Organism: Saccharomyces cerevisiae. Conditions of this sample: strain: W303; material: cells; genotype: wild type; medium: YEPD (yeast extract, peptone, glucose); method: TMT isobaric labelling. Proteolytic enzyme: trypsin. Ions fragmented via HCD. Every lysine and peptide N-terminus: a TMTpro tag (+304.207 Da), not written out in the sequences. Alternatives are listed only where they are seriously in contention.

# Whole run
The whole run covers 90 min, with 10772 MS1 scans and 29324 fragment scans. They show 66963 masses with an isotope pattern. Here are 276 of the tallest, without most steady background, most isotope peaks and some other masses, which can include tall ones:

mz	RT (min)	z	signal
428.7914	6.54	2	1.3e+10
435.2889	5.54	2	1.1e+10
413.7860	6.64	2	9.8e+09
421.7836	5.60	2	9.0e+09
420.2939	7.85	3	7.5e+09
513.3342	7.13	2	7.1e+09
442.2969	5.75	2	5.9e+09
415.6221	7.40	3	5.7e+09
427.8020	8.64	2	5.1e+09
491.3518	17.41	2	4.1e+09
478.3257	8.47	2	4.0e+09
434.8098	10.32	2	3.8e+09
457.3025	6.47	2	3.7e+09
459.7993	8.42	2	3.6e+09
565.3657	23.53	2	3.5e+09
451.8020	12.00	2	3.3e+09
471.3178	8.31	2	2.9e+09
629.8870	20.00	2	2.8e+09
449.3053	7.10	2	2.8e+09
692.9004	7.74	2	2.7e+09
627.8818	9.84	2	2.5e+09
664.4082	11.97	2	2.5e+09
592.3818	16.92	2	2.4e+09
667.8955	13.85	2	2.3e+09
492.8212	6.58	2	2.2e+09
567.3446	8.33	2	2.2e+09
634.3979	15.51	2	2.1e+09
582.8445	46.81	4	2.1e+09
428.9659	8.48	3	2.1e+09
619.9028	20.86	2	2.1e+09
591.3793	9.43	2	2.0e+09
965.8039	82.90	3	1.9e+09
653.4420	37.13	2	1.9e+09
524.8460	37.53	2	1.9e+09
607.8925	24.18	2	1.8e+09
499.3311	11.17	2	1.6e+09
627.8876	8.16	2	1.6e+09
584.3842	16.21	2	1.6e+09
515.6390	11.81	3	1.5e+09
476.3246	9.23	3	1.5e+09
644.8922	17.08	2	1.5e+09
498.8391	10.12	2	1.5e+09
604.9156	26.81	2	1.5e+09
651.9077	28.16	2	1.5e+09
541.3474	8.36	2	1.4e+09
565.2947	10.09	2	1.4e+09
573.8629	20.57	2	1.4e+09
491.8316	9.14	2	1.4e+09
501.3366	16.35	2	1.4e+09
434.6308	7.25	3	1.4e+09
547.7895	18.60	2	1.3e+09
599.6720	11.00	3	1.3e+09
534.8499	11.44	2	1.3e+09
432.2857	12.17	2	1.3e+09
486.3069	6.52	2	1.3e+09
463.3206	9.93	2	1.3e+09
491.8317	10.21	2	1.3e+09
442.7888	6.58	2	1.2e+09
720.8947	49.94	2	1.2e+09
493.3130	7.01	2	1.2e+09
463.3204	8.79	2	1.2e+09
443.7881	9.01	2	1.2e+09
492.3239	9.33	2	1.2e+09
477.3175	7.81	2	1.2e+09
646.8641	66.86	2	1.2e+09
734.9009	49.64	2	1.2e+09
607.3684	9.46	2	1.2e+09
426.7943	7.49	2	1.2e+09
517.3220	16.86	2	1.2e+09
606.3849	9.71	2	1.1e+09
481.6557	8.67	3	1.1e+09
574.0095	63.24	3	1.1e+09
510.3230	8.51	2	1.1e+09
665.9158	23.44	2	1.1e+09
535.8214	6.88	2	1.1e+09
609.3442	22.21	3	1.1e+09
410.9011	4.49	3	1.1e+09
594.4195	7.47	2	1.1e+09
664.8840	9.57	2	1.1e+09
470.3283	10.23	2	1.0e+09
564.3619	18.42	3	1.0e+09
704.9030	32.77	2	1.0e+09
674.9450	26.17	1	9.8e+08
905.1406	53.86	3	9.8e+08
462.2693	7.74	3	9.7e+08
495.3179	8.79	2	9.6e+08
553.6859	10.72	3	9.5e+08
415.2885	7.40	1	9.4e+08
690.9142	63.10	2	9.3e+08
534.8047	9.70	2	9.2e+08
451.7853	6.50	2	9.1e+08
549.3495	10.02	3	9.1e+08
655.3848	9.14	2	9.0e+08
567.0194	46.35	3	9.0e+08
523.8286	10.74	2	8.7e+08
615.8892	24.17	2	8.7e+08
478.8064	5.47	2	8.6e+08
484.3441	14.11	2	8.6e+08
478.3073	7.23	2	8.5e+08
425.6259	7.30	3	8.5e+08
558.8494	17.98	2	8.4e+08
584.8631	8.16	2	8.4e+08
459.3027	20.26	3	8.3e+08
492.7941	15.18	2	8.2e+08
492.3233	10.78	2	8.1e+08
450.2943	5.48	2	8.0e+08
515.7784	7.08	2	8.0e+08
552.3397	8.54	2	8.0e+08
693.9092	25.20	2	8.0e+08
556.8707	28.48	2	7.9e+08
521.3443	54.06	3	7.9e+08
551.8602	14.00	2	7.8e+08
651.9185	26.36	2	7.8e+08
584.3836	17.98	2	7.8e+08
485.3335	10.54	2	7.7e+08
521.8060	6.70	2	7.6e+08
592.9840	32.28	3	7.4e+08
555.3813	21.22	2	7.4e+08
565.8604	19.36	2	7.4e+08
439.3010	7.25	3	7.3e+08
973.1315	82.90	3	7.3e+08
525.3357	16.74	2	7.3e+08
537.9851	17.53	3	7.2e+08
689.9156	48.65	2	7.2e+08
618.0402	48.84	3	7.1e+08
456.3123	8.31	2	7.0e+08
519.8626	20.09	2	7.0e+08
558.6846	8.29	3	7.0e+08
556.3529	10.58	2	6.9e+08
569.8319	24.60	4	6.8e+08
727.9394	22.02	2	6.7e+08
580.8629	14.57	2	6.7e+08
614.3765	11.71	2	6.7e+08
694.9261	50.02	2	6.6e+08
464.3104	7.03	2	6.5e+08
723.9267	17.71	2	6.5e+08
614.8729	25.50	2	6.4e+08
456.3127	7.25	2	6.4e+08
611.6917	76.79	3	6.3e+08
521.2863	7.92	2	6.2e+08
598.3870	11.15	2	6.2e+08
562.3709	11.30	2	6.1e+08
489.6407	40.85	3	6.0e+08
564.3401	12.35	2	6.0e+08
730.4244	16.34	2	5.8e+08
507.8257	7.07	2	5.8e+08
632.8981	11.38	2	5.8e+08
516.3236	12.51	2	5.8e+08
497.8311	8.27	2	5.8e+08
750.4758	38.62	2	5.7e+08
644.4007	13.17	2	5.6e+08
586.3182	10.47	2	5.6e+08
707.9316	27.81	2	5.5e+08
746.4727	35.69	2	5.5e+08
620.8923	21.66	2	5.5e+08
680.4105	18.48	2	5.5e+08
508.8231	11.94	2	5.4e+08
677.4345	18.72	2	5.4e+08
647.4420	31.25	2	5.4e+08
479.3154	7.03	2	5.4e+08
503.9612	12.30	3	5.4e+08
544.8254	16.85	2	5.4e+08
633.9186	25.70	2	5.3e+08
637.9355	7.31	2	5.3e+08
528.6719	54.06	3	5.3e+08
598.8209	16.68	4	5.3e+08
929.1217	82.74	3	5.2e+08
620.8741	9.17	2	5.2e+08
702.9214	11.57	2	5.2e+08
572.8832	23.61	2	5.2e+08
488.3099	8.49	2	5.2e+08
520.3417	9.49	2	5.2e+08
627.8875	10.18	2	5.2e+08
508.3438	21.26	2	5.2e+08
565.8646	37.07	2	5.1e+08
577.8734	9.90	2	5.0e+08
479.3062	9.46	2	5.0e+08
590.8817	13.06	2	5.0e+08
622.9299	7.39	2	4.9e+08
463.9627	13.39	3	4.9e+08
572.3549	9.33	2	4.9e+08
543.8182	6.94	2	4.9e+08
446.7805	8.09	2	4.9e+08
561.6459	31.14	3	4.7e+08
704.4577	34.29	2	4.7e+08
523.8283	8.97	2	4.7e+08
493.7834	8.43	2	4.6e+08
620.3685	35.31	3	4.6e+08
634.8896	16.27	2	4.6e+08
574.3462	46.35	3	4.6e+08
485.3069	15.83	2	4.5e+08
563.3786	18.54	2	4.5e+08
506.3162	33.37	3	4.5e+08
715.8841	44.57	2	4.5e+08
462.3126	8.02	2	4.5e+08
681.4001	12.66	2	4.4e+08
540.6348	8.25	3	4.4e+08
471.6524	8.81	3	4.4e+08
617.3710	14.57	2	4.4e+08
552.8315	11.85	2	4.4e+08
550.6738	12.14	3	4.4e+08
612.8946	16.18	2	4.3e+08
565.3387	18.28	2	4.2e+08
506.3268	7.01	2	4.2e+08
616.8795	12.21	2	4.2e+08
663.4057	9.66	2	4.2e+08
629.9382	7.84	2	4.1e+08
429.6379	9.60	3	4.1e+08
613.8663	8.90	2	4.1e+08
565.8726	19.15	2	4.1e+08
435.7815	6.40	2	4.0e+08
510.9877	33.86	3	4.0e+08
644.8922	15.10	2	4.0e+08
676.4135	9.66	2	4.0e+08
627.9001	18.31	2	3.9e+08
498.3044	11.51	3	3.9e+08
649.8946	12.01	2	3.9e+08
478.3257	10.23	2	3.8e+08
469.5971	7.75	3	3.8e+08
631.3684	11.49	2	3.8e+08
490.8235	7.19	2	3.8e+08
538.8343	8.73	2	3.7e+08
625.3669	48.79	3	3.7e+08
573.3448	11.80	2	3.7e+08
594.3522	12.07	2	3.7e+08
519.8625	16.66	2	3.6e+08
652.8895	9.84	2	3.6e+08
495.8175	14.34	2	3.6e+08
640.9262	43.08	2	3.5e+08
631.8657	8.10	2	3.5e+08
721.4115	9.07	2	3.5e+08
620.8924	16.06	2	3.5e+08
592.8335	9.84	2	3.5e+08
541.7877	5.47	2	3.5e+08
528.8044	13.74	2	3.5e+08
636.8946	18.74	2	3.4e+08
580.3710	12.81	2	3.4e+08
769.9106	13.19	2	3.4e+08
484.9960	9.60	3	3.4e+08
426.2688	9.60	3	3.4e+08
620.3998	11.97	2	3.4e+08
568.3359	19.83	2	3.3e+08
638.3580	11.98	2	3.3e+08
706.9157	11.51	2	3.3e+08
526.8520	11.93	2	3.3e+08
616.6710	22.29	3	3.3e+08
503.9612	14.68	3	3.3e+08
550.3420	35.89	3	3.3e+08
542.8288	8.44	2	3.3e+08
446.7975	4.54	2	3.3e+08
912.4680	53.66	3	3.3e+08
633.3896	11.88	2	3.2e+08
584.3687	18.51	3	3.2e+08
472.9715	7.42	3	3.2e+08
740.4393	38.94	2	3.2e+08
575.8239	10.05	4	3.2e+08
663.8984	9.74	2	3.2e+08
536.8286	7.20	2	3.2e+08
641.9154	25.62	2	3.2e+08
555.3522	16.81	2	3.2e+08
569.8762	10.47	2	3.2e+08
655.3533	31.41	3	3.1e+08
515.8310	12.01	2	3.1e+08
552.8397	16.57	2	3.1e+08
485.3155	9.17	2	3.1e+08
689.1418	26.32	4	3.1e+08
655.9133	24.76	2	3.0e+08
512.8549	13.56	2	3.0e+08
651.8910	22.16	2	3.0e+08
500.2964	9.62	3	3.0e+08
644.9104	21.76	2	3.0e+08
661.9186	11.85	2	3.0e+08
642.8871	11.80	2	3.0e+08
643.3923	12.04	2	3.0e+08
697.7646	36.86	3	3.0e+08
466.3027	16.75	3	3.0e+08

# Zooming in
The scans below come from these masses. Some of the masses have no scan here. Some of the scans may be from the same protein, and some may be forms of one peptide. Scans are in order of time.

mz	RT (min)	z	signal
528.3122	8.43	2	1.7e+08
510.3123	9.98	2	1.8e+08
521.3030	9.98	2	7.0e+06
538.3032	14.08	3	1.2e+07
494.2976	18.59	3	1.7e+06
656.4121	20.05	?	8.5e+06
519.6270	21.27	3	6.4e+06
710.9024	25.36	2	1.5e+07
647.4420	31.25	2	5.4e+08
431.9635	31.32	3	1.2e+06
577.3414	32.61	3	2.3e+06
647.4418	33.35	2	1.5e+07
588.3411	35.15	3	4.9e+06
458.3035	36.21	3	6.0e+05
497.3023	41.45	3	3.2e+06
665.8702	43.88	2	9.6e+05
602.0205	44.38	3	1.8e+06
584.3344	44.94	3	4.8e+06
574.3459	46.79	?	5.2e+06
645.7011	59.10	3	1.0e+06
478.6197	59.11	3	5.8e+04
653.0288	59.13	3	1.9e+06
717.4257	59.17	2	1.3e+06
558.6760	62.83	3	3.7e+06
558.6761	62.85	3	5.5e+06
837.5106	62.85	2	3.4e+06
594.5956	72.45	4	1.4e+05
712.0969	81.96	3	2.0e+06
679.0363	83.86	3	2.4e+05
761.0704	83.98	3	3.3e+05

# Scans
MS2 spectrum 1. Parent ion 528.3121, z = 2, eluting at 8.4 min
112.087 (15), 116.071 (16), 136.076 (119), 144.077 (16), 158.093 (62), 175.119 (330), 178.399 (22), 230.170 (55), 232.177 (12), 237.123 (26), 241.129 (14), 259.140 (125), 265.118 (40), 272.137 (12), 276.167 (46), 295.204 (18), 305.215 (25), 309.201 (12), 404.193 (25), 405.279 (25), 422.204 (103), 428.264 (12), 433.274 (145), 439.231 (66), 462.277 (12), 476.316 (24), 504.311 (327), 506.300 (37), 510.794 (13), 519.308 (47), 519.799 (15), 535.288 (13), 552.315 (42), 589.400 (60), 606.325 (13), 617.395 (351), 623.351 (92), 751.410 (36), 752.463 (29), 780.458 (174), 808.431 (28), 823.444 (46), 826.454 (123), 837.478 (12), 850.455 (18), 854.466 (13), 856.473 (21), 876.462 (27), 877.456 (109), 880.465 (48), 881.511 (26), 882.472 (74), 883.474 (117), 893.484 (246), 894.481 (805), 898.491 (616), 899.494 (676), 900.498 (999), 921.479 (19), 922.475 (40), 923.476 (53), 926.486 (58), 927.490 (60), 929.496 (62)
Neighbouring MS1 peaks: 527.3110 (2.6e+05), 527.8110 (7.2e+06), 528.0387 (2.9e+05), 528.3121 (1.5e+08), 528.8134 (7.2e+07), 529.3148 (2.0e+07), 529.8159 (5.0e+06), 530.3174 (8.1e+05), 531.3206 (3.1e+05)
Suggested sequence: no confident match

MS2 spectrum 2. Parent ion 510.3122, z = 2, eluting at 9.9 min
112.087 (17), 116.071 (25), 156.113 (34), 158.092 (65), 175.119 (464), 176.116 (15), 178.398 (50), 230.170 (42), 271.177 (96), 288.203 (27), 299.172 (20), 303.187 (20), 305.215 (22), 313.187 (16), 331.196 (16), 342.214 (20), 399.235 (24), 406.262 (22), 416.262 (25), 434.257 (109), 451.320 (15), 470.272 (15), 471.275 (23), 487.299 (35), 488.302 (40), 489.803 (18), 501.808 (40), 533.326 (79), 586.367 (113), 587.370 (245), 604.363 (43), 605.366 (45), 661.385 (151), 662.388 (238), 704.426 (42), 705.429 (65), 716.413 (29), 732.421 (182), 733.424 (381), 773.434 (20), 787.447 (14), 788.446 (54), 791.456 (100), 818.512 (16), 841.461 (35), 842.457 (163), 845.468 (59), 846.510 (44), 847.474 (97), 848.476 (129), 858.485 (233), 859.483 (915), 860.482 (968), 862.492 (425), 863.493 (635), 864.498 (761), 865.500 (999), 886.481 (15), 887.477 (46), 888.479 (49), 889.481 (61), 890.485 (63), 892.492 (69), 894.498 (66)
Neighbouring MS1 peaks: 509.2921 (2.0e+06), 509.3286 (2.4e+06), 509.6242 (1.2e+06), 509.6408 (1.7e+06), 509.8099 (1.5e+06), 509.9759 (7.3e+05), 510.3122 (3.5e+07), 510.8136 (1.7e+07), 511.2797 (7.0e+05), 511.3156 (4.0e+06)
Suggested sequence: EVAGAIR (0.99)
Protein: Small ribosomal subunit protein uS5 (RPS2, P25443)
Peak assignments: 175.119 is y1; 732.421 is b5; 661.385 is b4; 586.367 is y6; 434.257 is b1; 271.177 is y2-17; 533.326 is b2; 158.092 is y1-17; 604.363 is b3; 704.426 is a5; 487.299 is y5; 288.203 is y2; 416.262 is y4; 399.235 is y4-17; 406.262 is a1; 305.215 is whole tag; 342.214 is y3-17; 112.087 is imm R-17; 470.272 is y5-17

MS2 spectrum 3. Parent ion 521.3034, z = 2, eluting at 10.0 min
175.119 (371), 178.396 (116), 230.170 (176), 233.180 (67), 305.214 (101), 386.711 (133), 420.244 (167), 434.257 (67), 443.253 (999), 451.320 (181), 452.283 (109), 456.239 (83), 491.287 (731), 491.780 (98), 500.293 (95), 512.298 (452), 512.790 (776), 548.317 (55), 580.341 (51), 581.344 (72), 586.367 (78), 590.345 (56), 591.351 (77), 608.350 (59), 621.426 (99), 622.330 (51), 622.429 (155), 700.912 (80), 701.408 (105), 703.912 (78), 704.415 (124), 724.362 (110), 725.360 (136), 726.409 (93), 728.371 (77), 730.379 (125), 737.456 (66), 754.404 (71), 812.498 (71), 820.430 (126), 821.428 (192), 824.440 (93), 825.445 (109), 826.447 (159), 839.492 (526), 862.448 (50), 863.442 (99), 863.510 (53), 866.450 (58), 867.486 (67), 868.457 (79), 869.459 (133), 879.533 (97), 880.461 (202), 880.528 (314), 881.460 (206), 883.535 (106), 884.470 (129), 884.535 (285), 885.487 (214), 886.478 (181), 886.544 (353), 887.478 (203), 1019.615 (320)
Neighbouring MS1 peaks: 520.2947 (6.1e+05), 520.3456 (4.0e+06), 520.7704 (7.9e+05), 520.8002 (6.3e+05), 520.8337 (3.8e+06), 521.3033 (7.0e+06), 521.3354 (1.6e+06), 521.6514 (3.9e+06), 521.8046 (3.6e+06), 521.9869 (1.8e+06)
Suggested sequence: not identified

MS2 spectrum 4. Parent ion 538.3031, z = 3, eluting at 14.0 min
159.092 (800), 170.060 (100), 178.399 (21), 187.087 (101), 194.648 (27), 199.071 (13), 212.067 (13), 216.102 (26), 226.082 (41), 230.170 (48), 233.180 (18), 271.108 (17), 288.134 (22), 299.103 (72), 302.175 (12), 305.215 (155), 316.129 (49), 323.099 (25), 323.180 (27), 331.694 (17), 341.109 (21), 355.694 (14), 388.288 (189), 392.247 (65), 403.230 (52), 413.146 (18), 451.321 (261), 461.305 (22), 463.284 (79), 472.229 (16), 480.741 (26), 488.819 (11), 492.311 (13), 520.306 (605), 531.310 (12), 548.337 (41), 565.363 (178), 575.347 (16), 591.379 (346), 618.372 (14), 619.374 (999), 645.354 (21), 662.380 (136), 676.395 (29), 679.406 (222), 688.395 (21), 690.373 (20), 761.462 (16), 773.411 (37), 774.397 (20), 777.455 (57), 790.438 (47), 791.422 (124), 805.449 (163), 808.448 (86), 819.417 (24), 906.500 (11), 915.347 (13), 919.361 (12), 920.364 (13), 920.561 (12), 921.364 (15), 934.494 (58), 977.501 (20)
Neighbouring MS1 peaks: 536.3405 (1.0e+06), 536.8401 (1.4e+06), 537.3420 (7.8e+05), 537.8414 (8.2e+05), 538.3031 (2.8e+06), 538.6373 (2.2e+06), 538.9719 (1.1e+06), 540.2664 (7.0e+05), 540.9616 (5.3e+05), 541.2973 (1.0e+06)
Suggested sequence: SAGVWENNK (0.99)
Protein: Superoxide dismutase 1 copper chaperone (CCS1, P40202)
Peak assignments: 619.374 is b4; 159.092 is imm W; 520.306 is b3; 591.379 is a4; 451.321 is y1; 679.406 is y3; 565.363 is y2; 805.449 is b5; 305.215 is whole tag; 662.380 is y3-17; 791.422 is y4-17; 808.448 is y4; 463.284 is b2; 392.247 is b1; 934.494 is b6; 777.455 is a5; 316.129 is int WE; 790.438 is y4-18; 548.337 is y2-17; 288.134 is int WE-28; 977.501 is y5-17; 331.694 is y3-17^2; 492.311 is a3; 906.500 is a6

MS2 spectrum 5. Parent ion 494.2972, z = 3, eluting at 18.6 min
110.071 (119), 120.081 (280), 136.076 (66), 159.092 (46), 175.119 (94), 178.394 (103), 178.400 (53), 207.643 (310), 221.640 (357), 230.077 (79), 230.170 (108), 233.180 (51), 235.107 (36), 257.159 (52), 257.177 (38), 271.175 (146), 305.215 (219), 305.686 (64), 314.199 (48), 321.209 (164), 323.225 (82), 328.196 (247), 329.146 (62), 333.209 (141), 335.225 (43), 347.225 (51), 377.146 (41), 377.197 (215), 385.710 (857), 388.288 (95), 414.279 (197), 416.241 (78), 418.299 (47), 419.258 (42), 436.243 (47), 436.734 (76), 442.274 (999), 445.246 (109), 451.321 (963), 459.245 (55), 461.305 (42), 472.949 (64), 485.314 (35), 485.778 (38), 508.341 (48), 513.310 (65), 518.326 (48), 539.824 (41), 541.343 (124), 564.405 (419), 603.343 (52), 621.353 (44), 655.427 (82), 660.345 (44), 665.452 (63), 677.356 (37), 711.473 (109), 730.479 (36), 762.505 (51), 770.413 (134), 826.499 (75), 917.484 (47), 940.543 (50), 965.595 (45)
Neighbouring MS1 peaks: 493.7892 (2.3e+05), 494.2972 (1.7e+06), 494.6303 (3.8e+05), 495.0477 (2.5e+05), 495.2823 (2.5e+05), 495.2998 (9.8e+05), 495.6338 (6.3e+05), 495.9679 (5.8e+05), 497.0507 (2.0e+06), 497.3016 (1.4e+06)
Suggested sequence: HVNDFLK (0.99)
Protein: Vacuolar transporter chaperone complex subunit 4 (VTC4, P47075)
Peak assignments: 442.274 is b1; 451.321 is y1; 385.710 is b4^2; 564.405 is y2; 221.640 is b1^2; 120.081 is imm F; 328.196 is b3^2; 305.215 is whole tag; 377.197 is b4-17^2; 414.279 is a1; 271.175 is b2^2; 770.413 is b4; 541.343 is b2; 110.071 is imm H; 711.473 is y3; 230.077 is int ND; 826.499 is y4; 329.146 is int VND; 459.245 is b5^2; 940.543 is y5; 917.484 is b5; 377.146 is int NDF

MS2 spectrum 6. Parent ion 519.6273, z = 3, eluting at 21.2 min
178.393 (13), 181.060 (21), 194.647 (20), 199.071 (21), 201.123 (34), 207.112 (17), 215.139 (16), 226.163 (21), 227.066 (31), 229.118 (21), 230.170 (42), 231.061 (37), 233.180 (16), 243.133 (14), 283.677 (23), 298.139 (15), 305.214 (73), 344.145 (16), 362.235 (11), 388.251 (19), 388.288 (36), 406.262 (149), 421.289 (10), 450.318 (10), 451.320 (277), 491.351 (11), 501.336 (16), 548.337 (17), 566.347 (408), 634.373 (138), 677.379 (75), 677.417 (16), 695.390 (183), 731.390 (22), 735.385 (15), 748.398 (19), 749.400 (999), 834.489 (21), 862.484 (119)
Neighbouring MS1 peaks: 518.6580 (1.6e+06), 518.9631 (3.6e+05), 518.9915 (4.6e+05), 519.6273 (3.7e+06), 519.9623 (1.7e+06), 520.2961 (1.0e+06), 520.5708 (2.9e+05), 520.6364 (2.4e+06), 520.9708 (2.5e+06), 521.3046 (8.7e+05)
Suggested sequence: EVSELEDK (0.75); alternatively something unlisted (0.25)
Protein: Intracellular protein transport protein USO1 (USO1, P25386), if the peptide is right
Peak assignments: 749.400 is b4; 566.347 is y2; 451.320 is y1; 695.390 is y3; 406.262 is a1; 862.484 is b5; 677.379 is y3-18; 305.214 is whole tag; 283.677 is y2^2; 731.390 is b4-18; 226.163 is y1^2; 834.489 is a5; 548.337 is y2-18; 215.139 is int EL-28; 243.133 is int EL

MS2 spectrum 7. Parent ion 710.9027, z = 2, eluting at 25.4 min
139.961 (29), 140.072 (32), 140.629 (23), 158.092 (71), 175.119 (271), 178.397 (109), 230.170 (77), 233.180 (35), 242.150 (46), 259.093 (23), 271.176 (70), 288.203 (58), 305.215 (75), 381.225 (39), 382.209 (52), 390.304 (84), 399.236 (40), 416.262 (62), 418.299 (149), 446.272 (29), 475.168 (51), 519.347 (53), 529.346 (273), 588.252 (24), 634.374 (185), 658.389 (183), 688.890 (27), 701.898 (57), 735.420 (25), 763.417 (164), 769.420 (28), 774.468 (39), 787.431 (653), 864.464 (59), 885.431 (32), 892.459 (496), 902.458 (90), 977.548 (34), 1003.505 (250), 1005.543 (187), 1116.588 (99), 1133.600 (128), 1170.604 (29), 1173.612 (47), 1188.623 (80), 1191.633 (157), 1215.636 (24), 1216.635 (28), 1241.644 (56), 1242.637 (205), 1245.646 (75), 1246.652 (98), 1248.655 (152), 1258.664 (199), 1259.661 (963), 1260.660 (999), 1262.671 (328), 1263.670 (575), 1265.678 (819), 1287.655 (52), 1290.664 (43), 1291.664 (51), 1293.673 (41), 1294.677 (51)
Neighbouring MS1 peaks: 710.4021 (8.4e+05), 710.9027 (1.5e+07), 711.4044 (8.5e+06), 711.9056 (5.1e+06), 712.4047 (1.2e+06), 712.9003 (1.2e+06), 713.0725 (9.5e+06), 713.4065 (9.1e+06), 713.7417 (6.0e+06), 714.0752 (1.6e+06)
Suggested sequence: LTDEEIQLR (0.99)
Protein: Ino eighty subunit 2 (IES2, P40154)
Peak assignments: 787.431 is y6; 892.459 is b5; 529.346 is y4; 175.119 is y1; 1003.505 is y8; 1005.543 is b6; 634.374 is b3; 658.389 is y5; 763.417 is b4; 418.299 is b1; 1133.600 is b7; 902.458 is y7; 390.304 is a1; 305.215 is whole tag; 158.092 is y1-17; 271.176 is y2-17; 416.262 is y3; 864.464 is a5; 288.203 is y2; 701.898 is parent-18^2; 519.347 is b2; 475.168 is int TDEE; 399.236 is y3-17; 977.548 is a6; 885.431 is y7-17; 769.420 is y6-18; 735.420 is a4

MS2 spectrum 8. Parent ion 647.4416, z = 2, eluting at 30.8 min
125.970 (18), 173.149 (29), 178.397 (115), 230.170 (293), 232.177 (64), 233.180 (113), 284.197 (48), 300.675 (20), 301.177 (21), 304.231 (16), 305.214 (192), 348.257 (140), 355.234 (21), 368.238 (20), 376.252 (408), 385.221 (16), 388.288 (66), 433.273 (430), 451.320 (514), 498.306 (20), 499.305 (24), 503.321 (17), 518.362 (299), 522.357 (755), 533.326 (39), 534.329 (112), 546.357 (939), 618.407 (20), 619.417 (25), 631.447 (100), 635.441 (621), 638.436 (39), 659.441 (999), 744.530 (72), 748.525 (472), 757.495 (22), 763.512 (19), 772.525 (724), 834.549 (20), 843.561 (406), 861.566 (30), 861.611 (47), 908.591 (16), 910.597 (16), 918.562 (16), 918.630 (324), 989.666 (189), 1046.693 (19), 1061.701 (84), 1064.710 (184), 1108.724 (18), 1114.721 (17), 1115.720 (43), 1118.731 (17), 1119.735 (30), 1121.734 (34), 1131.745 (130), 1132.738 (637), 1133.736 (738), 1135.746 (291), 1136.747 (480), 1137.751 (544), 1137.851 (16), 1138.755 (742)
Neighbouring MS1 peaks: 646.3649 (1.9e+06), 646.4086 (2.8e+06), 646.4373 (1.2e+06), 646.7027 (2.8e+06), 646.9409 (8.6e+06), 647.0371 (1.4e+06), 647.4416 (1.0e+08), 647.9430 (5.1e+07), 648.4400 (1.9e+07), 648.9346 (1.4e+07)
Suggested sequence: AGIIIAK (0.99)
Protein: Small ribosomal subunit protein uS5 (RPS2, P25443)
Peak assignments: 659.441 is b4; 546.357 is b3; 522.357 is y2; 772.525 is b5; 635.441 is y3; 451.320 is y1; 748.525 is y4; 433.273 is b2; 376.252 is b1; 843.561 is b6; 918.630 is y6; 518.362 is a3; 305.214 is whole tag; 348.257 is a1; 631.447 is a4; 744.530 is a5; 284.197 is int GII; 861.611 is y5; 638.436 is parent-18^2

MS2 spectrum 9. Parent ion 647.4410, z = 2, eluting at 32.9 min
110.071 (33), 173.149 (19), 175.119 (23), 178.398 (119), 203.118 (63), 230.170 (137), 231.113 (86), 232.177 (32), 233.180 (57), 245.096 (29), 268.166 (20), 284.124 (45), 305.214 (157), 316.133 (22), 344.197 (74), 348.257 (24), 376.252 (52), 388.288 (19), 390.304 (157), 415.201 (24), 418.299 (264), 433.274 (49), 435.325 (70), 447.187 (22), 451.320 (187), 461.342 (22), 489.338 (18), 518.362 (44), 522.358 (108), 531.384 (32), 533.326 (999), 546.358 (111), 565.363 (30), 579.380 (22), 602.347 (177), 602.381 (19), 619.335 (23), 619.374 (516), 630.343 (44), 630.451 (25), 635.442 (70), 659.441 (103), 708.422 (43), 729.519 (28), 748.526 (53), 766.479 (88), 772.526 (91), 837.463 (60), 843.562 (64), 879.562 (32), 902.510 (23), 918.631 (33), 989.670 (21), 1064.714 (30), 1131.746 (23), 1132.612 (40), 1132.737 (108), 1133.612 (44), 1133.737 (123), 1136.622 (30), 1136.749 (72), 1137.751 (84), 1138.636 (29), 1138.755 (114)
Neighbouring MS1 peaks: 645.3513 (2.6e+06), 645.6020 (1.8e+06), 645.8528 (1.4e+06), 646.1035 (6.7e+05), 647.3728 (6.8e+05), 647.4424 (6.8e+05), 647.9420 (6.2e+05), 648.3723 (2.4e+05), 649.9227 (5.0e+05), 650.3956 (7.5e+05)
The same precursor as scan 8, but 2 min later. Recurring here: that scan's b4, b5, b6, y1, y2, y3, y4 and y6.
Suggested sequence: AGIIIAK (0.98)
Protein: Small ribosomal subunit protein uS5 (RPS2, P25443)
Peak assignments: 451.320 is y1; 305.214 is whole tag; 546.358 is b3; 522.358 is y2; 659.441 is b4; 772.526 is b5; 635.442 is y3; 843.562 is b6; 748.526 is y4; 376.252 is b1; 433.274 is b2; 518.362 is a3; 918.631 is y6; 348.257 is a1

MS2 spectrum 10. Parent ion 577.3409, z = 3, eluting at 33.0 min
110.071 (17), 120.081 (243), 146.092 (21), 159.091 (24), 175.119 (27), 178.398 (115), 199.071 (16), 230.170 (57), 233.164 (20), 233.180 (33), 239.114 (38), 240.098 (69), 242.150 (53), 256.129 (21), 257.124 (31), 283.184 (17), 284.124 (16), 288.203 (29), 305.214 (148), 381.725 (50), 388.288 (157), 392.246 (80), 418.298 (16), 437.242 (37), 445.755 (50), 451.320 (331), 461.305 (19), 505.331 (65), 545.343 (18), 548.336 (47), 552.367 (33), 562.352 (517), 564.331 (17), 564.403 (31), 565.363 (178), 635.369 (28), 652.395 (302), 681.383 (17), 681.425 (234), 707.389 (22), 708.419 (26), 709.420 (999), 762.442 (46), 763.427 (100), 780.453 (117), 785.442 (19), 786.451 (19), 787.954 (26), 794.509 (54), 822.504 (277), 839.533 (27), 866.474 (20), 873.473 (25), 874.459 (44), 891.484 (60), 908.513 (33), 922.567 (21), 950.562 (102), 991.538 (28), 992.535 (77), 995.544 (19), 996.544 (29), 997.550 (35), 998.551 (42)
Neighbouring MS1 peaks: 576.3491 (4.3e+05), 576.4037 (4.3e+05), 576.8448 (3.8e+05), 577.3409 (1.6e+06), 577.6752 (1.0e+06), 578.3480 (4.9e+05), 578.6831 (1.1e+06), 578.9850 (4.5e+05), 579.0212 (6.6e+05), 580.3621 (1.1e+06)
Suggested sequence: SLGFLQQSNK (0.99)
Protein: 26S proteasome regulatory subunit RPN3 (RPN3, P40016)
Peak assignments: 709.420 is b4; 562.352 is b3; 451.320 is y1; 652.395 is y3; 822.504 is b5; 120.081 is imm F; 681.425 is a4; 565.363 is y2; 305.214 is whole tag; 780.453 is y4; 950.562 is b6; 763.427 is y4-17; 392.246 is b1; 505.331 is b2; 891.484 is y5-17; 794.509 is a5; 242.150 is int LQ; 445.755 is y5-18^2; 381.725 is y4-18^2; 548.336 is y2-17; 762.442 is y4-18; 908.513 is y5; 257.124 is int QQ; 635.369 is y3-17; 922.567 is a6; 283.184 is y2^2

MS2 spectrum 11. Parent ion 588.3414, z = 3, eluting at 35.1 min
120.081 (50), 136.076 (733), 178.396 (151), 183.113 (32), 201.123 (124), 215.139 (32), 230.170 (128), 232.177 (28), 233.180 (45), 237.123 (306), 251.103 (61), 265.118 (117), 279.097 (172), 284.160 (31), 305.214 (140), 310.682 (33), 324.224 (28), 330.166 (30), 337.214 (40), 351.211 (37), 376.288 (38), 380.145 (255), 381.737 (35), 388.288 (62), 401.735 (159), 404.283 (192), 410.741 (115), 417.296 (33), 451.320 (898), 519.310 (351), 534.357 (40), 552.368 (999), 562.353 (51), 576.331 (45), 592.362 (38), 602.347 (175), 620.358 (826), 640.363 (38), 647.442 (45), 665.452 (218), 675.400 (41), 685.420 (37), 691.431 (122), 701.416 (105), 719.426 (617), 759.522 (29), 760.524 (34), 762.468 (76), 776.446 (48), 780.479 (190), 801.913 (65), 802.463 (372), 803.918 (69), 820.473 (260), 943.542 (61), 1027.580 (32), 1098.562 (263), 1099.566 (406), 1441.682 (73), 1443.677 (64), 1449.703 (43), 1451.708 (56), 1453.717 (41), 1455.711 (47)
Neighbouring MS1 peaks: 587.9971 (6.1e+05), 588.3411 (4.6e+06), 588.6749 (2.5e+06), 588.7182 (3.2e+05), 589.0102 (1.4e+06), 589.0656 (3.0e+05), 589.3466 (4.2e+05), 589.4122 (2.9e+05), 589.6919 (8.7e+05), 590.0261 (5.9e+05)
Suggested sequence: VDTVTYDLTK (0.99)
Protein: Phenylalanine--tRNA ligase alpha subunit (FRS2, P15625)
Peak assignments: 552.368 is y2; 451.320 is y1; 620.358 is b3; 136.076 is imm Y; 719.426 is b4; 802.463 is b5-18; 519.310 is b2; 237.123 is int TY-28; 1098.562 is b7; 820.473 is b5; 380.145 is int TYD; 665.452 is y3; 404.283 is b1; 780.479 is y4; 602.347 is b3-18; 279.097 is int YD; 305.214 is whole tag; 201.123 is int TV; 691.431 is a4; 265.118 is int TY; 701.416 is b4-18; 762.468 is y4-18; 943.542 is y5; 251.103 is int YD-28; 647.442 is y3-18; 534.357 is y2-18; 376.288 is a1; 592.362 is a3; 381.737 is y4-18^2; 183.113 is int TV-18; 215.139 is int LT; 330.166 is int DLT; 324.224 is y3-18^2

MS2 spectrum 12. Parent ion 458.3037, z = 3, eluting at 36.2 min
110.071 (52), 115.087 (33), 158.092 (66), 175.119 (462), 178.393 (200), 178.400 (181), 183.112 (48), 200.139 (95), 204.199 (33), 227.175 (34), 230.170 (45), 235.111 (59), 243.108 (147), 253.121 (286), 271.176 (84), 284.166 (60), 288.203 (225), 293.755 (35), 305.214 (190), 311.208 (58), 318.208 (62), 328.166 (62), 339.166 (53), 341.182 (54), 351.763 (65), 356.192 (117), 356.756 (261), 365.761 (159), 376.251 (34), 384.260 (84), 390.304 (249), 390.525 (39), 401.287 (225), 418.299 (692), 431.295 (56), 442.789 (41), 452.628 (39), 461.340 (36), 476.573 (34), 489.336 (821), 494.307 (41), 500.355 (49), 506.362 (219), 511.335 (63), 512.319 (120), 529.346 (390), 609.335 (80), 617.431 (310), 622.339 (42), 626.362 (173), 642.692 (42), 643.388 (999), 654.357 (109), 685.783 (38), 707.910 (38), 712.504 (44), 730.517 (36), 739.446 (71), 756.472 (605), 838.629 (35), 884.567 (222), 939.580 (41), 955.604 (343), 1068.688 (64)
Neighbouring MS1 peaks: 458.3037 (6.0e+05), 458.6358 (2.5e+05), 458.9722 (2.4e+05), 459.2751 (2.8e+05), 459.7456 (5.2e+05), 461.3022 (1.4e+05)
Suggested sequence: unidentified

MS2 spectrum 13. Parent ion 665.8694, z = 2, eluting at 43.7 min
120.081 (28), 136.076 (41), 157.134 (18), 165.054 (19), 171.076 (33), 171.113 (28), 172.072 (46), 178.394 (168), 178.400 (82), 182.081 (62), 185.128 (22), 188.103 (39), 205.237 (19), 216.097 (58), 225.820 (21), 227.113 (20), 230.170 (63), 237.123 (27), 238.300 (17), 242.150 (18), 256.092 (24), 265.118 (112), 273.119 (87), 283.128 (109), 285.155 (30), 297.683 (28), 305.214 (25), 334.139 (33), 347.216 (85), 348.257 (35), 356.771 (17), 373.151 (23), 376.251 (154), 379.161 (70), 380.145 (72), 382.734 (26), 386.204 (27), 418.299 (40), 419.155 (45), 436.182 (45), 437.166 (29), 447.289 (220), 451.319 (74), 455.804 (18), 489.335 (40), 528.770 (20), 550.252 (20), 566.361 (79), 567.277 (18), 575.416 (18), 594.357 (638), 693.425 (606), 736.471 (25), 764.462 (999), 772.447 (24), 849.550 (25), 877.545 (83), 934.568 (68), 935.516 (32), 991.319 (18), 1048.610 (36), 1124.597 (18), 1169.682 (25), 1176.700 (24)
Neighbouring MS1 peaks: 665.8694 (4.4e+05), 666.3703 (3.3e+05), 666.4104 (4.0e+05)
Suggested sequence: AAFVAIGNTY (0.99)
Protein: Small ribosomal subunit protein uS5 (RPS2, P25443)
Peak assignments: 764.462 is b5; 594.357 is b3; 693.425 is b4; 447.289 is b2; 376.251 is b1; 265.118 is y2-18; 283.128 is y2; 273.119 is int GNT; 877.545 is b6; 566.361 is a3; 380.145 is y3-17; 379.161 is y3-18; 934.568 is b7; 182.081 is y1; 216.097 is int NT; 172.072 is int GN; 436.182 is y4-18; 136.076 is imm Y; 188.103 is int NT-28; 1048.610 is b8; 348.257 is a1; 285.155 is int IGN; 437.166 is y4-17; 120.081 is imm F; 171.113 is int VA; 386.204 is int IGNT; 736.471 is a5; 305.214 is whole tag; 849.550 is a6; 185.128 is int AI; 550.252 is y5-17; 567.277 is y5; 242.150 is int AIG; 157.134 is int AI-28

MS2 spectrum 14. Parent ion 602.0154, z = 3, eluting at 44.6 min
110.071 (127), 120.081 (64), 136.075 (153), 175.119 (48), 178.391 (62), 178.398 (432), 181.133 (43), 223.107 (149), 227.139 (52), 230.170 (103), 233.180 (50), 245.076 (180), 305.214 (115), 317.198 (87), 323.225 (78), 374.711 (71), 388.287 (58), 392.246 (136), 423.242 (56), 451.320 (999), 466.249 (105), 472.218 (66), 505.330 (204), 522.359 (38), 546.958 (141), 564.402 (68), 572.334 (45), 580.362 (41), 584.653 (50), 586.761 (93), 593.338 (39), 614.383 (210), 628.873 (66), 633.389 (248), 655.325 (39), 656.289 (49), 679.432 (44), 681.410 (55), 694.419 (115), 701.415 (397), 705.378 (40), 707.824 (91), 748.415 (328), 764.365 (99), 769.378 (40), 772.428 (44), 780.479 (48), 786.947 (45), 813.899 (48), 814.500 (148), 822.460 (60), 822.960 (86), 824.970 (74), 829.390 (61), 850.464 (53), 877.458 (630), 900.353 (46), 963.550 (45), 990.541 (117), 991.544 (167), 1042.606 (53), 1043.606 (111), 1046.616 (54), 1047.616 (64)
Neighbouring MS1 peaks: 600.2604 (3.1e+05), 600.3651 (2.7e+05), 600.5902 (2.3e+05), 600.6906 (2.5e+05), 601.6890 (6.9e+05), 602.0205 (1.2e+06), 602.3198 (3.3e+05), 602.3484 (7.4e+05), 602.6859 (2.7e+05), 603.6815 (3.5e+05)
Suggested sequence: SLQDEILSYK (0.99)
Protein: Intracellular protein transport protein USO1 (USO1, P25386)
Peak assignments: 451.320 is y1; 877.458 is b5; 701.415 is y3; 748.415 is b4; 633.389 is b3; 614.383 is y2; 505.330 is b2; 245.076 is int DE; 136.075 is imm Y; 814.500 is y4; 392.246 is b1; 990.541 is b6; 305.214 is whole tag

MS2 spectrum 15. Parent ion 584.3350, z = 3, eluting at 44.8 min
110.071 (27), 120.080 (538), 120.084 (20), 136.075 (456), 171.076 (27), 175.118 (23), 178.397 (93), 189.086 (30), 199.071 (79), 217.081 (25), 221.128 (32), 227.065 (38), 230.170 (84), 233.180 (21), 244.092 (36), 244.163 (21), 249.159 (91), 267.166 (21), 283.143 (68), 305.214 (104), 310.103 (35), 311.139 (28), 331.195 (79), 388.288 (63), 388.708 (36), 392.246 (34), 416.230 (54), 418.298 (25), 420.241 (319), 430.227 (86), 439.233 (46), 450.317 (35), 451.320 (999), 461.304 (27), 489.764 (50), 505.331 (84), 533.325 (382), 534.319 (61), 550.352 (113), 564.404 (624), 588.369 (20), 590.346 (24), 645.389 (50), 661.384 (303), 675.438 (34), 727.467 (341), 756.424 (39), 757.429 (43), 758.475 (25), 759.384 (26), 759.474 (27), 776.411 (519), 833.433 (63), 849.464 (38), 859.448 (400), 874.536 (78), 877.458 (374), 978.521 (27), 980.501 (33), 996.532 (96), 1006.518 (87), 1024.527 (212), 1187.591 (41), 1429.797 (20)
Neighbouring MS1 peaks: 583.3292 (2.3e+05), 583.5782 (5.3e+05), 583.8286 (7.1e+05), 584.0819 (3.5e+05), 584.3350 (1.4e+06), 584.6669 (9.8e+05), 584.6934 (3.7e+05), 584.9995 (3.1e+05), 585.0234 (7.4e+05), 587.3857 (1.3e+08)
Suggested sequence: DLQDTFYIK (0.99)
Protein: Phenylalanine--tRNA ligase alpha subunit (FRS2, P15625)
Peak assignments: 451.320 is y1; 564.404 is y2; 120.080 is imm F; 776.411 is b4; 136.075 is imm Y; 859.448 is b5-18; 533.325 is b2; 877.458 is b5; 727.467 is y3; 420.241 is b1; 661.384 is b3; 1024.527 is b6; 305.214 is whole tag; 996.532 is a6; 1006.518 is b6-18; 505.331 is a2; 199.071 is int DT-18; 874.536 is y4; 283.143 is int FY-28; 1187.591 is b7; 849.464 is a5; 244.092 is int QD; 392.246 is a1; 189.086 is int DT-28; 311.139 is int FY; 759.384 is b4-17; 217.081 is int DT

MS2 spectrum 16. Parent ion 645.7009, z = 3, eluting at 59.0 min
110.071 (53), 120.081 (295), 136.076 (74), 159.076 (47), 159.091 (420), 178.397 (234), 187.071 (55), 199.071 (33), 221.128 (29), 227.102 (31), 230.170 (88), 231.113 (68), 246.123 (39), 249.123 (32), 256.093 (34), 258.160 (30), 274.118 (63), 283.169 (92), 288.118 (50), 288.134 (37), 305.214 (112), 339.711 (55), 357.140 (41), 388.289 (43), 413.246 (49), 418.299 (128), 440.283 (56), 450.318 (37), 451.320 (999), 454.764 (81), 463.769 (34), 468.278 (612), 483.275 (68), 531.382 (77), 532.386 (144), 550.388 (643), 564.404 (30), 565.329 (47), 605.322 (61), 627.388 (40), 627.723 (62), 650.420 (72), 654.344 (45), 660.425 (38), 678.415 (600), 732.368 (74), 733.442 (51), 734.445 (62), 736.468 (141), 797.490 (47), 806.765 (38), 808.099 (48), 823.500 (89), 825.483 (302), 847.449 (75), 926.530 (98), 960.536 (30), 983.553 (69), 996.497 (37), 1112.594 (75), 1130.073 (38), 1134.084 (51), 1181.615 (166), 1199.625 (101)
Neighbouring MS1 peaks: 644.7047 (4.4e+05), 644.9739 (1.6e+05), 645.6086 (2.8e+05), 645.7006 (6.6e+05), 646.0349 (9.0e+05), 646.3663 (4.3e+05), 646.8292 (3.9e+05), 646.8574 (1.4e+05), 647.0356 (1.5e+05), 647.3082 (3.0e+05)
Suggested sequence: YPIFTGESWVK (0.99)
Protein: Nucleoporin ASM4 (ASM4, Q05166)
Peak assignments: 451.320 is y1; 550.388 is y2; 468.278 is b1; 678.415 is b3; 159.091 is imm W; 825.483 is b4; 120.081 is imm F; 1181.615 is b8-18; 736.468 is y3; 305.214 is whole tag; 1199.625 is b8; 926.530 is b5; 823.500 is y4; 1112.594 is b7; 136.076 is imm Y; 650.420 is a3; 983.553 is b6; 231.113 is int FT-18; 274.118 is int SW; 440.283 is a1; 187.071 is int GE; 288.118 is int TGE; 797.490 is a4; 565.329 is b2; 159.076 is int TG; 246.123 is int SW-28; 249.123 is int FT; 221.128 is int FT-28

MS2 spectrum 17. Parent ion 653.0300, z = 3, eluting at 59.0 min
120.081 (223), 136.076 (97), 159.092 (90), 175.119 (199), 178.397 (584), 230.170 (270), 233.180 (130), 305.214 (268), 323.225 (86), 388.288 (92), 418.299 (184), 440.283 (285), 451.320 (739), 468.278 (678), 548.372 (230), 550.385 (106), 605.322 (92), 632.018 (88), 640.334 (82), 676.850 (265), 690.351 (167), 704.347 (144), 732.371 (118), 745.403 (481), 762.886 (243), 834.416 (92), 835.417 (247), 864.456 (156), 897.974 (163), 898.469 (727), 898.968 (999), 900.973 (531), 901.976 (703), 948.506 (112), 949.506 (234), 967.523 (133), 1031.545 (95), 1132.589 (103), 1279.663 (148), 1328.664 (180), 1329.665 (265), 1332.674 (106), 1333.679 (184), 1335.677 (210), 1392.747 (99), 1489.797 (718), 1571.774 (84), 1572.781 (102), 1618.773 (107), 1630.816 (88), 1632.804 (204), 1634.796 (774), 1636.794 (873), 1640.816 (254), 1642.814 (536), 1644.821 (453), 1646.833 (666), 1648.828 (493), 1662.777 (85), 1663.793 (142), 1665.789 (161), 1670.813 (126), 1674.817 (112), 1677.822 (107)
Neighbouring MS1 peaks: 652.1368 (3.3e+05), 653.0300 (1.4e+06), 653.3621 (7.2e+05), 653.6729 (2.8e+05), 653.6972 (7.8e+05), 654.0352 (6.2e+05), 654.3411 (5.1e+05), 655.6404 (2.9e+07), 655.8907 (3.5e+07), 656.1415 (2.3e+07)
Compared with scan 16, the neutral mass is about 21.99 Da heavier. Shared peaks include scan 16's b1, y1 and y2.
Suggested sequence: YPIFTGESWVK and a sodium ion in place of a proton (+21.982 Da), position not fixed by the fragments (0.90)
Protein: Nucleoporin ASM4 (ASM4, Q05166)
Peak assignments: 451.320 is y1; 1489.797 is y10; 468.278 is b1; 745.403 is y10^2; 440.283 is a1; 305.214 is whole tag; 120.081 is imm F; 1279.663 is y8; 550.385 is y2; 1132.589 is y7; 1392.747 is y9; 136.076 is imm Y; 1031.545 is y6; 159.092 is imm W; 640.334 is y8^2

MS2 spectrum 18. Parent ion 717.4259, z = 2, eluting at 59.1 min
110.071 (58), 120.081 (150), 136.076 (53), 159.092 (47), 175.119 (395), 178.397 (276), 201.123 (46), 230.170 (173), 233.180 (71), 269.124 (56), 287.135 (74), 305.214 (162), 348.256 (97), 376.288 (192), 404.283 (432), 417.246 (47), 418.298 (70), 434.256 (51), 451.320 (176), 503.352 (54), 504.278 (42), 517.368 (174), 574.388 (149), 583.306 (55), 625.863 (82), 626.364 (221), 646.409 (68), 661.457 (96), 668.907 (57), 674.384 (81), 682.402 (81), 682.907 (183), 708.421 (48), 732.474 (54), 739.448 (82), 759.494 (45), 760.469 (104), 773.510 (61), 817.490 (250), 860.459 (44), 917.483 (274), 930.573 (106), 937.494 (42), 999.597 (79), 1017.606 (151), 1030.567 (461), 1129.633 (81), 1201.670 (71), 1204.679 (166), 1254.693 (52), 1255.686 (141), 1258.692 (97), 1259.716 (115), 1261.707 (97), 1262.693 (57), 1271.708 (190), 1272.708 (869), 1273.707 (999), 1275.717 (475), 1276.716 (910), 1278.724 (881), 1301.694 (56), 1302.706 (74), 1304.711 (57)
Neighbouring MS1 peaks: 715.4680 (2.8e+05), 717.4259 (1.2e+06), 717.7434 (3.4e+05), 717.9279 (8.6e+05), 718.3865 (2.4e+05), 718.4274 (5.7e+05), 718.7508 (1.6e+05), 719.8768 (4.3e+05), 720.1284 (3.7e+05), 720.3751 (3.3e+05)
Suggested sequence: VLGWGLSLER (0.99)
Protein: Phenylalanine--tRNA ligase alpha subunit (FRS2, P15625)
Peak assignments: 1030.567 is y9; 404.283 is b1; 175.119 is y1; 917.483 is y8; 817.490 is b5; 376.288 is a1; 517.368 is b2; 305.214 is whole tag; 1017.606 is b7; 574.388 is b3; 930.573 is b6; 760.469 is b4; 674.384 is y6; 999.597 is b7-18; 287.135 is y2-17; 732.474 is a4; 708.421 is parent-18^2; 417.246 is y3; 159.092 is imm W; 860.459 is y7; 504.278 is y4

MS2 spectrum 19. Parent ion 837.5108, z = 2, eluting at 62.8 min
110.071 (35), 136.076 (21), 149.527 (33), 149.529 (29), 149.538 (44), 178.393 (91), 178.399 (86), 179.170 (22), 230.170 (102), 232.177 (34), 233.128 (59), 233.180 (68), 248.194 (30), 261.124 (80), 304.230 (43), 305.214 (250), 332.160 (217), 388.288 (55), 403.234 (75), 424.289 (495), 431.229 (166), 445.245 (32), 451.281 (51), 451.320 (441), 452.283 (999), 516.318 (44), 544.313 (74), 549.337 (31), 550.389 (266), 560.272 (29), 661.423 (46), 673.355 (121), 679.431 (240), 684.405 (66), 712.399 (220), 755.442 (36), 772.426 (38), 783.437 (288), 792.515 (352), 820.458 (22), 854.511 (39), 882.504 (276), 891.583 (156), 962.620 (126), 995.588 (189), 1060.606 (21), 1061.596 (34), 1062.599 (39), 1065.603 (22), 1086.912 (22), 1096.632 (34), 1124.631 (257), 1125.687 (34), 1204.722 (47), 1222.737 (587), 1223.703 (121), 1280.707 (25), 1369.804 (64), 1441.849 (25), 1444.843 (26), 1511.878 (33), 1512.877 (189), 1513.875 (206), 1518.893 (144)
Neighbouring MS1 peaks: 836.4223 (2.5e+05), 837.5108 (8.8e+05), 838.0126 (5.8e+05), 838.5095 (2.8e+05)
Suggested sequence: FPYAVLEVK (0.99)
Protein: Vacuolar transporter chaperone complex subunit 4 (VTC4, P47075)
Peak assignments: 452.283 is b1; 1222.737 is y8; 424.289 is a1; 451.320 is y1; 792.515 is y4; 783.437 is b4; 882.504 is b5; 550.389 is y2; 1124.631 is b7; 305.214 is whole tag; 679.431 is y3; 712.399 is b3; 332.160 is int PYA; 995.588 is b6; 431.229 is int PYAV; 891.583 is y5; 962.620 is y6; 673.355 is int PYAVLE; 1223.703 is b8; 261.124 is int PY; 544.313 is int PYAVL; 684.405 is a3; 233.128 is int PY-28; 1204.722 is y8-18; 661.423 is y3-18; 854.511 is a5; 755.442 is a4; 1125.687 is y7; 1096.632 is a7; 549.337 is b2; 136.076 is imm Y

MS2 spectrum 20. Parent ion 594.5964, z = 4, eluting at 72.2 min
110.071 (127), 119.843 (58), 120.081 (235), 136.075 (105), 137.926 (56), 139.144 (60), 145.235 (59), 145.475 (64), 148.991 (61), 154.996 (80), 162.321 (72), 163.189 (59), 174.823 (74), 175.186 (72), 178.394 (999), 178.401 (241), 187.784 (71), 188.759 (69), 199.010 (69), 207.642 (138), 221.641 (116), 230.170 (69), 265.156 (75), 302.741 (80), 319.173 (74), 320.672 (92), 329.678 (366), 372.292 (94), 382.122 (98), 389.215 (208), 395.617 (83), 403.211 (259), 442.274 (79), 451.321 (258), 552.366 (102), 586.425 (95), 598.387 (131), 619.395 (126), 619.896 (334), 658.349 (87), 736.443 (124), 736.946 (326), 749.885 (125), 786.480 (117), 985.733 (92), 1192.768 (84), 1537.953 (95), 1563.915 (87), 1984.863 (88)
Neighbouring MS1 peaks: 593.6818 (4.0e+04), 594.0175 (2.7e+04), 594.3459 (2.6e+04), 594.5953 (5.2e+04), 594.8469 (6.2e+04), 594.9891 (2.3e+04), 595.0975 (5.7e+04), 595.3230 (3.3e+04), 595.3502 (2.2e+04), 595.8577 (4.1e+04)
Suggested sequence: not identified

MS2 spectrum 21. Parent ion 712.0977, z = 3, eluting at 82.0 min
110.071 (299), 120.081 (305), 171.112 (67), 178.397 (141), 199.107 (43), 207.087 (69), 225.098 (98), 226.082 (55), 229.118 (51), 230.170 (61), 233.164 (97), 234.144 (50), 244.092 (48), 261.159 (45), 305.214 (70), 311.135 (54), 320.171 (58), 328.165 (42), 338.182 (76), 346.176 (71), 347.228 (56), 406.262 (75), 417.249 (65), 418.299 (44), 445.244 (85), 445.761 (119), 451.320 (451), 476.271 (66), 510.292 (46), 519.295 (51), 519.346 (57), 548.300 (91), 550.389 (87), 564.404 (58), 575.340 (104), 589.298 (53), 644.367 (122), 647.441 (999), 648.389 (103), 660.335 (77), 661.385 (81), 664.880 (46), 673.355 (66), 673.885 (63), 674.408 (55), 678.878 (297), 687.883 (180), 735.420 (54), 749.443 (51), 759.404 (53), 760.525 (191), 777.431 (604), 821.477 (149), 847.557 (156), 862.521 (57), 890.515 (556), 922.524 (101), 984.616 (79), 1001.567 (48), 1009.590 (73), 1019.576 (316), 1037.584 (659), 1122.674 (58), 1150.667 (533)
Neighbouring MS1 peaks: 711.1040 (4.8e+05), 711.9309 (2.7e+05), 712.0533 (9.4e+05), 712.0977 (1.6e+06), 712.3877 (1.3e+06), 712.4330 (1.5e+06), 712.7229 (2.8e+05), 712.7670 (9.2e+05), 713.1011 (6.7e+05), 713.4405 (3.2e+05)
Suggested sequence: TIEEIFLHSLPVK (0.99)
Protein: Small ribosomal subunit protein uS5 (RPS2, P25443)
Peak assignments: 647.441 is y3; 1037.584 is b6; 777.431 is b4; 890.515 is b5; 1150.667 is b7; 451.320 is y1; 1019.576 is b6-18; 120.081 is imm F; 110.071 is imm H; 678.878 is b9-18^2; 760.525 is y4; 687.883 is b9^2; 847.557 is y5; 644.367 is b8^2; 648.389 is b3; 225.098 is int HS; 233.164 is int IF-28; 550.389 is y2; 984.616 is y6; 338.182 is int LHS; 406.262 is b1; 1009.590 is a6; 305.214 is whole tag; 207.087 is int HS-18; 1122.674 is a7; 320.171 is int LHS-18; 519.346 is b2; 862.521 is a5; 735.420 is b10-18^2; 261.159 is int IF

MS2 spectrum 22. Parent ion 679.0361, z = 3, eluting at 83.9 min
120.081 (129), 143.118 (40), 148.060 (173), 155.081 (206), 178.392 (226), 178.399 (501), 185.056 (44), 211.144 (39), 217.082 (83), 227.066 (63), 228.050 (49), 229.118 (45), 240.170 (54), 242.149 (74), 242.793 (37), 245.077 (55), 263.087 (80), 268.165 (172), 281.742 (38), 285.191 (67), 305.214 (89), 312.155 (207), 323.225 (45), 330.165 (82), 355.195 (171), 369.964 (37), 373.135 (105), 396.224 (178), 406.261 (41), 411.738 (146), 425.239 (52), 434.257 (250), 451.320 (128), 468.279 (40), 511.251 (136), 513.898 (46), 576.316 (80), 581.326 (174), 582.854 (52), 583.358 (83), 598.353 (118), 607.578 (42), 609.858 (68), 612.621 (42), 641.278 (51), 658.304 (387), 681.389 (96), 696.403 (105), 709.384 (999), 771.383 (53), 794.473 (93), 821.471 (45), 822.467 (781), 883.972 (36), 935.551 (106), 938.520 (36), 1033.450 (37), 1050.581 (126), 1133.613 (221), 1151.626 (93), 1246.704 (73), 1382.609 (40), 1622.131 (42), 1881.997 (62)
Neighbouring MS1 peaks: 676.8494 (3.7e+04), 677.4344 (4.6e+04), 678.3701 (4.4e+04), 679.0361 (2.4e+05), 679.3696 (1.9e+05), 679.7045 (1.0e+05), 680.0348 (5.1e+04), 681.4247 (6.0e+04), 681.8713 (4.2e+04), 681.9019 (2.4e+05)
Suggested sequence: EFQIIDTLLPGLQDE (0.99)
Protein: Small ribosomal subunit protein uS5 (RPS2, P25443)
Peak assignments: 709.384 is b3; 822.467 is b4; 658.304 is y6; 434.257 is b1; 1133.613 is b7-18; 312.155 is int IDT-18; 155.081 is int PG; 396.224 is int PGLQ; 581.326 is b2; 148.060 is y1; 268.165 is int LPG; 511.251 is int PGLQD; 120.081 is imm F; 1050.581 is b6; 935.551 is b5; 373.135 is y3-18; 681.389 is a3; 1151.626 is b7; 794.473 is a4; 305.214 is whole tag; 217.082 is int DT; 330.165 is int IDT; 263.087 is y2; 242.149 is int QI; 1246.704 is b8-18; 245.077 is y2-18; 771.383 is y7; 641.278 is y6-17; 229.118 is int ID; 406.261 is a1; 211.144 is int LP

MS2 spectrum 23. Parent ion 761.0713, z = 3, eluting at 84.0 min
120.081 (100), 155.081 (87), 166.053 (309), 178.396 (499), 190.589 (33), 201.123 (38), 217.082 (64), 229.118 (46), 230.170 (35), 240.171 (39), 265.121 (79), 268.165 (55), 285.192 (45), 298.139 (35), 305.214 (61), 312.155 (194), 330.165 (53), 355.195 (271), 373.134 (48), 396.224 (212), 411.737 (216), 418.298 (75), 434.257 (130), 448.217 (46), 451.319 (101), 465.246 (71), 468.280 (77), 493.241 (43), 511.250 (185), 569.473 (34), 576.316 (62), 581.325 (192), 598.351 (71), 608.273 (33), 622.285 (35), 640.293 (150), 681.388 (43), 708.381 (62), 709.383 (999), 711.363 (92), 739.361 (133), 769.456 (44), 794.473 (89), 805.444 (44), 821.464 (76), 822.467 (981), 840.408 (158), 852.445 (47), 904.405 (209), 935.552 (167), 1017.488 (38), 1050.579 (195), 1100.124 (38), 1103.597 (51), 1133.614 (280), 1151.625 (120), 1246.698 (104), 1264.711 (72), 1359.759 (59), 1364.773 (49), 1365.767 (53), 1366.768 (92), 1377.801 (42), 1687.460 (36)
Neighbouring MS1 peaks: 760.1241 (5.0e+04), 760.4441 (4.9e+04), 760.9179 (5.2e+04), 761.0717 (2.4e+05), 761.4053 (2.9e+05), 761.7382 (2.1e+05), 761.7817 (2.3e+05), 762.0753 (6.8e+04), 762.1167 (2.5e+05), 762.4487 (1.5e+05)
Against scan 22, the neutral mass is about 246.11 Da heavier. Shared peaks include that scan's b1, b2, b3, b4, b5, b6 and b7. Moved by the same mass: that scan's y6 to 904.405 (y8 here), y7 to 1017.488 (y9 here).
Suggested sequence: EFQIIDTLLPGLQDEVM[Oxidation] (0.99)
Protein: Small ribosomal subunit protein uS5 (RPS2, P25443)
Peak assignments: 709.383 is b3; 822.467 is b4; 166.053 is y1; 1133.614 is b7-18; 396.224 is int PGLQ; 904.405 is y8; 1050.579 is b6; 581.325 is b2; 511.250 is int PGLQD; 935.552 is b5; 840.408 is y8-64; 640.293 is int PGLQDE; 434.257 is b1; 1151.625 is b7; 1246.698 is b8-18; 120.081 is imm F; 794.473 is a4; 155.081 is int PG; 265.121 is y2; 1264.711 is b8; 217.082 is int DT; 305.214 is whole tag; 268.165 is int LPG; 330.165 is y3-64; 373.134 is int QDE; 229.118 is int ID; 805.444 is b4-17; 681.388 is a3; 1377.801 is b9; 201.123 is y2-64; 1017.488 is y9

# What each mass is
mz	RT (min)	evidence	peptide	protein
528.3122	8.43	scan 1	unlabelled	-
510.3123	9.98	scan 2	EVAGAIR	RPS2
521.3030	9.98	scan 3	unlabelled	-
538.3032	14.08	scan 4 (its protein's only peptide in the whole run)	SAGVWENNK	CCS1 (rests on one peptide)
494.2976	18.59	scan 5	HVNDFLK	VTC4
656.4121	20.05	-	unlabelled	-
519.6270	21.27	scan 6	EVSELEDK (uncertain)	USO1, if the peptide is right
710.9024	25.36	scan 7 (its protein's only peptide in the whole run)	LTDEEIQLR	IES2 (rests on one peptide)
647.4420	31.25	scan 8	AGIIIAK	RPS2
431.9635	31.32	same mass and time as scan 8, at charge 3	AGIIIAK	RPS2
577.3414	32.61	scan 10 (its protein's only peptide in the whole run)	SLGFLQQSNK	RPN3 (rests on one peptide)
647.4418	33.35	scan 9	AGIIIAK	RPS2
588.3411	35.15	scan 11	VDTVTYDLTK	FRS2
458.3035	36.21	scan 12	unlabelled	-
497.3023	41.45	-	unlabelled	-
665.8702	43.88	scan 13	AAFVAIGNTY	RPS2
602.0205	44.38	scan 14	SLQDEILSYK	USO1
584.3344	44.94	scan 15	DLQDTFYIK	FRS2
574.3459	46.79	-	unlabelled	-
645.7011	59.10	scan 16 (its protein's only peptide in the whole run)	YPIFTGESWVK	ASM4 (rests on one peptide)
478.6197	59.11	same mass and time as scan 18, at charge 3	VLGWGLSLER	FRS2
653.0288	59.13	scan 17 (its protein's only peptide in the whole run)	YPIFTGESWVK + a sodium ion in place of a proton (+21.982 Da) (site open)	ASM4 (rests on one peptide)
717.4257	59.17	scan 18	VLGWGLSLER	FRS2
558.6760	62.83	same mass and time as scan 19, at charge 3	FPYAVLEVK	VTC4
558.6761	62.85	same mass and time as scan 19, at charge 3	FPYAVLEVK	VTC4
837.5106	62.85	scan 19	FPYAVLEVK	VTC4
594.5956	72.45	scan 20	unlabelled	-
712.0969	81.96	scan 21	TIEEIFLHSLPVK	RPS2
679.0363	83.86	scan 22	EFQIIDTLLPGLQDE	RPS2
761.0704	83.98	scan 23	EFQIIDTLLPGLQDEVM[Oxidation]	RPS2

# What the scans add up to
- Scans 2, 8, 9, 13, 21, 22 and 23: 6 peptides of Small ribosomal subunit protein uS5 (RPS2, P25443). These scans cover residues 52-81, 120-133 and 213-222 of its 254 residues.
- Scans 5 and 19: 2 peptides of Vacuolar transporter chaperone complex subunit 4 (VTC4, P47075). These scans cover residues 303-309 and 420-428 of its 721 residues.
- Scans 11, 15 and 18: 3 peptides of Phenylalanine--tRNA ligase alpha subunit (FRS2, P15625). These scans cover residues 51-60, 275-283 and 456-465 of its 503 residues.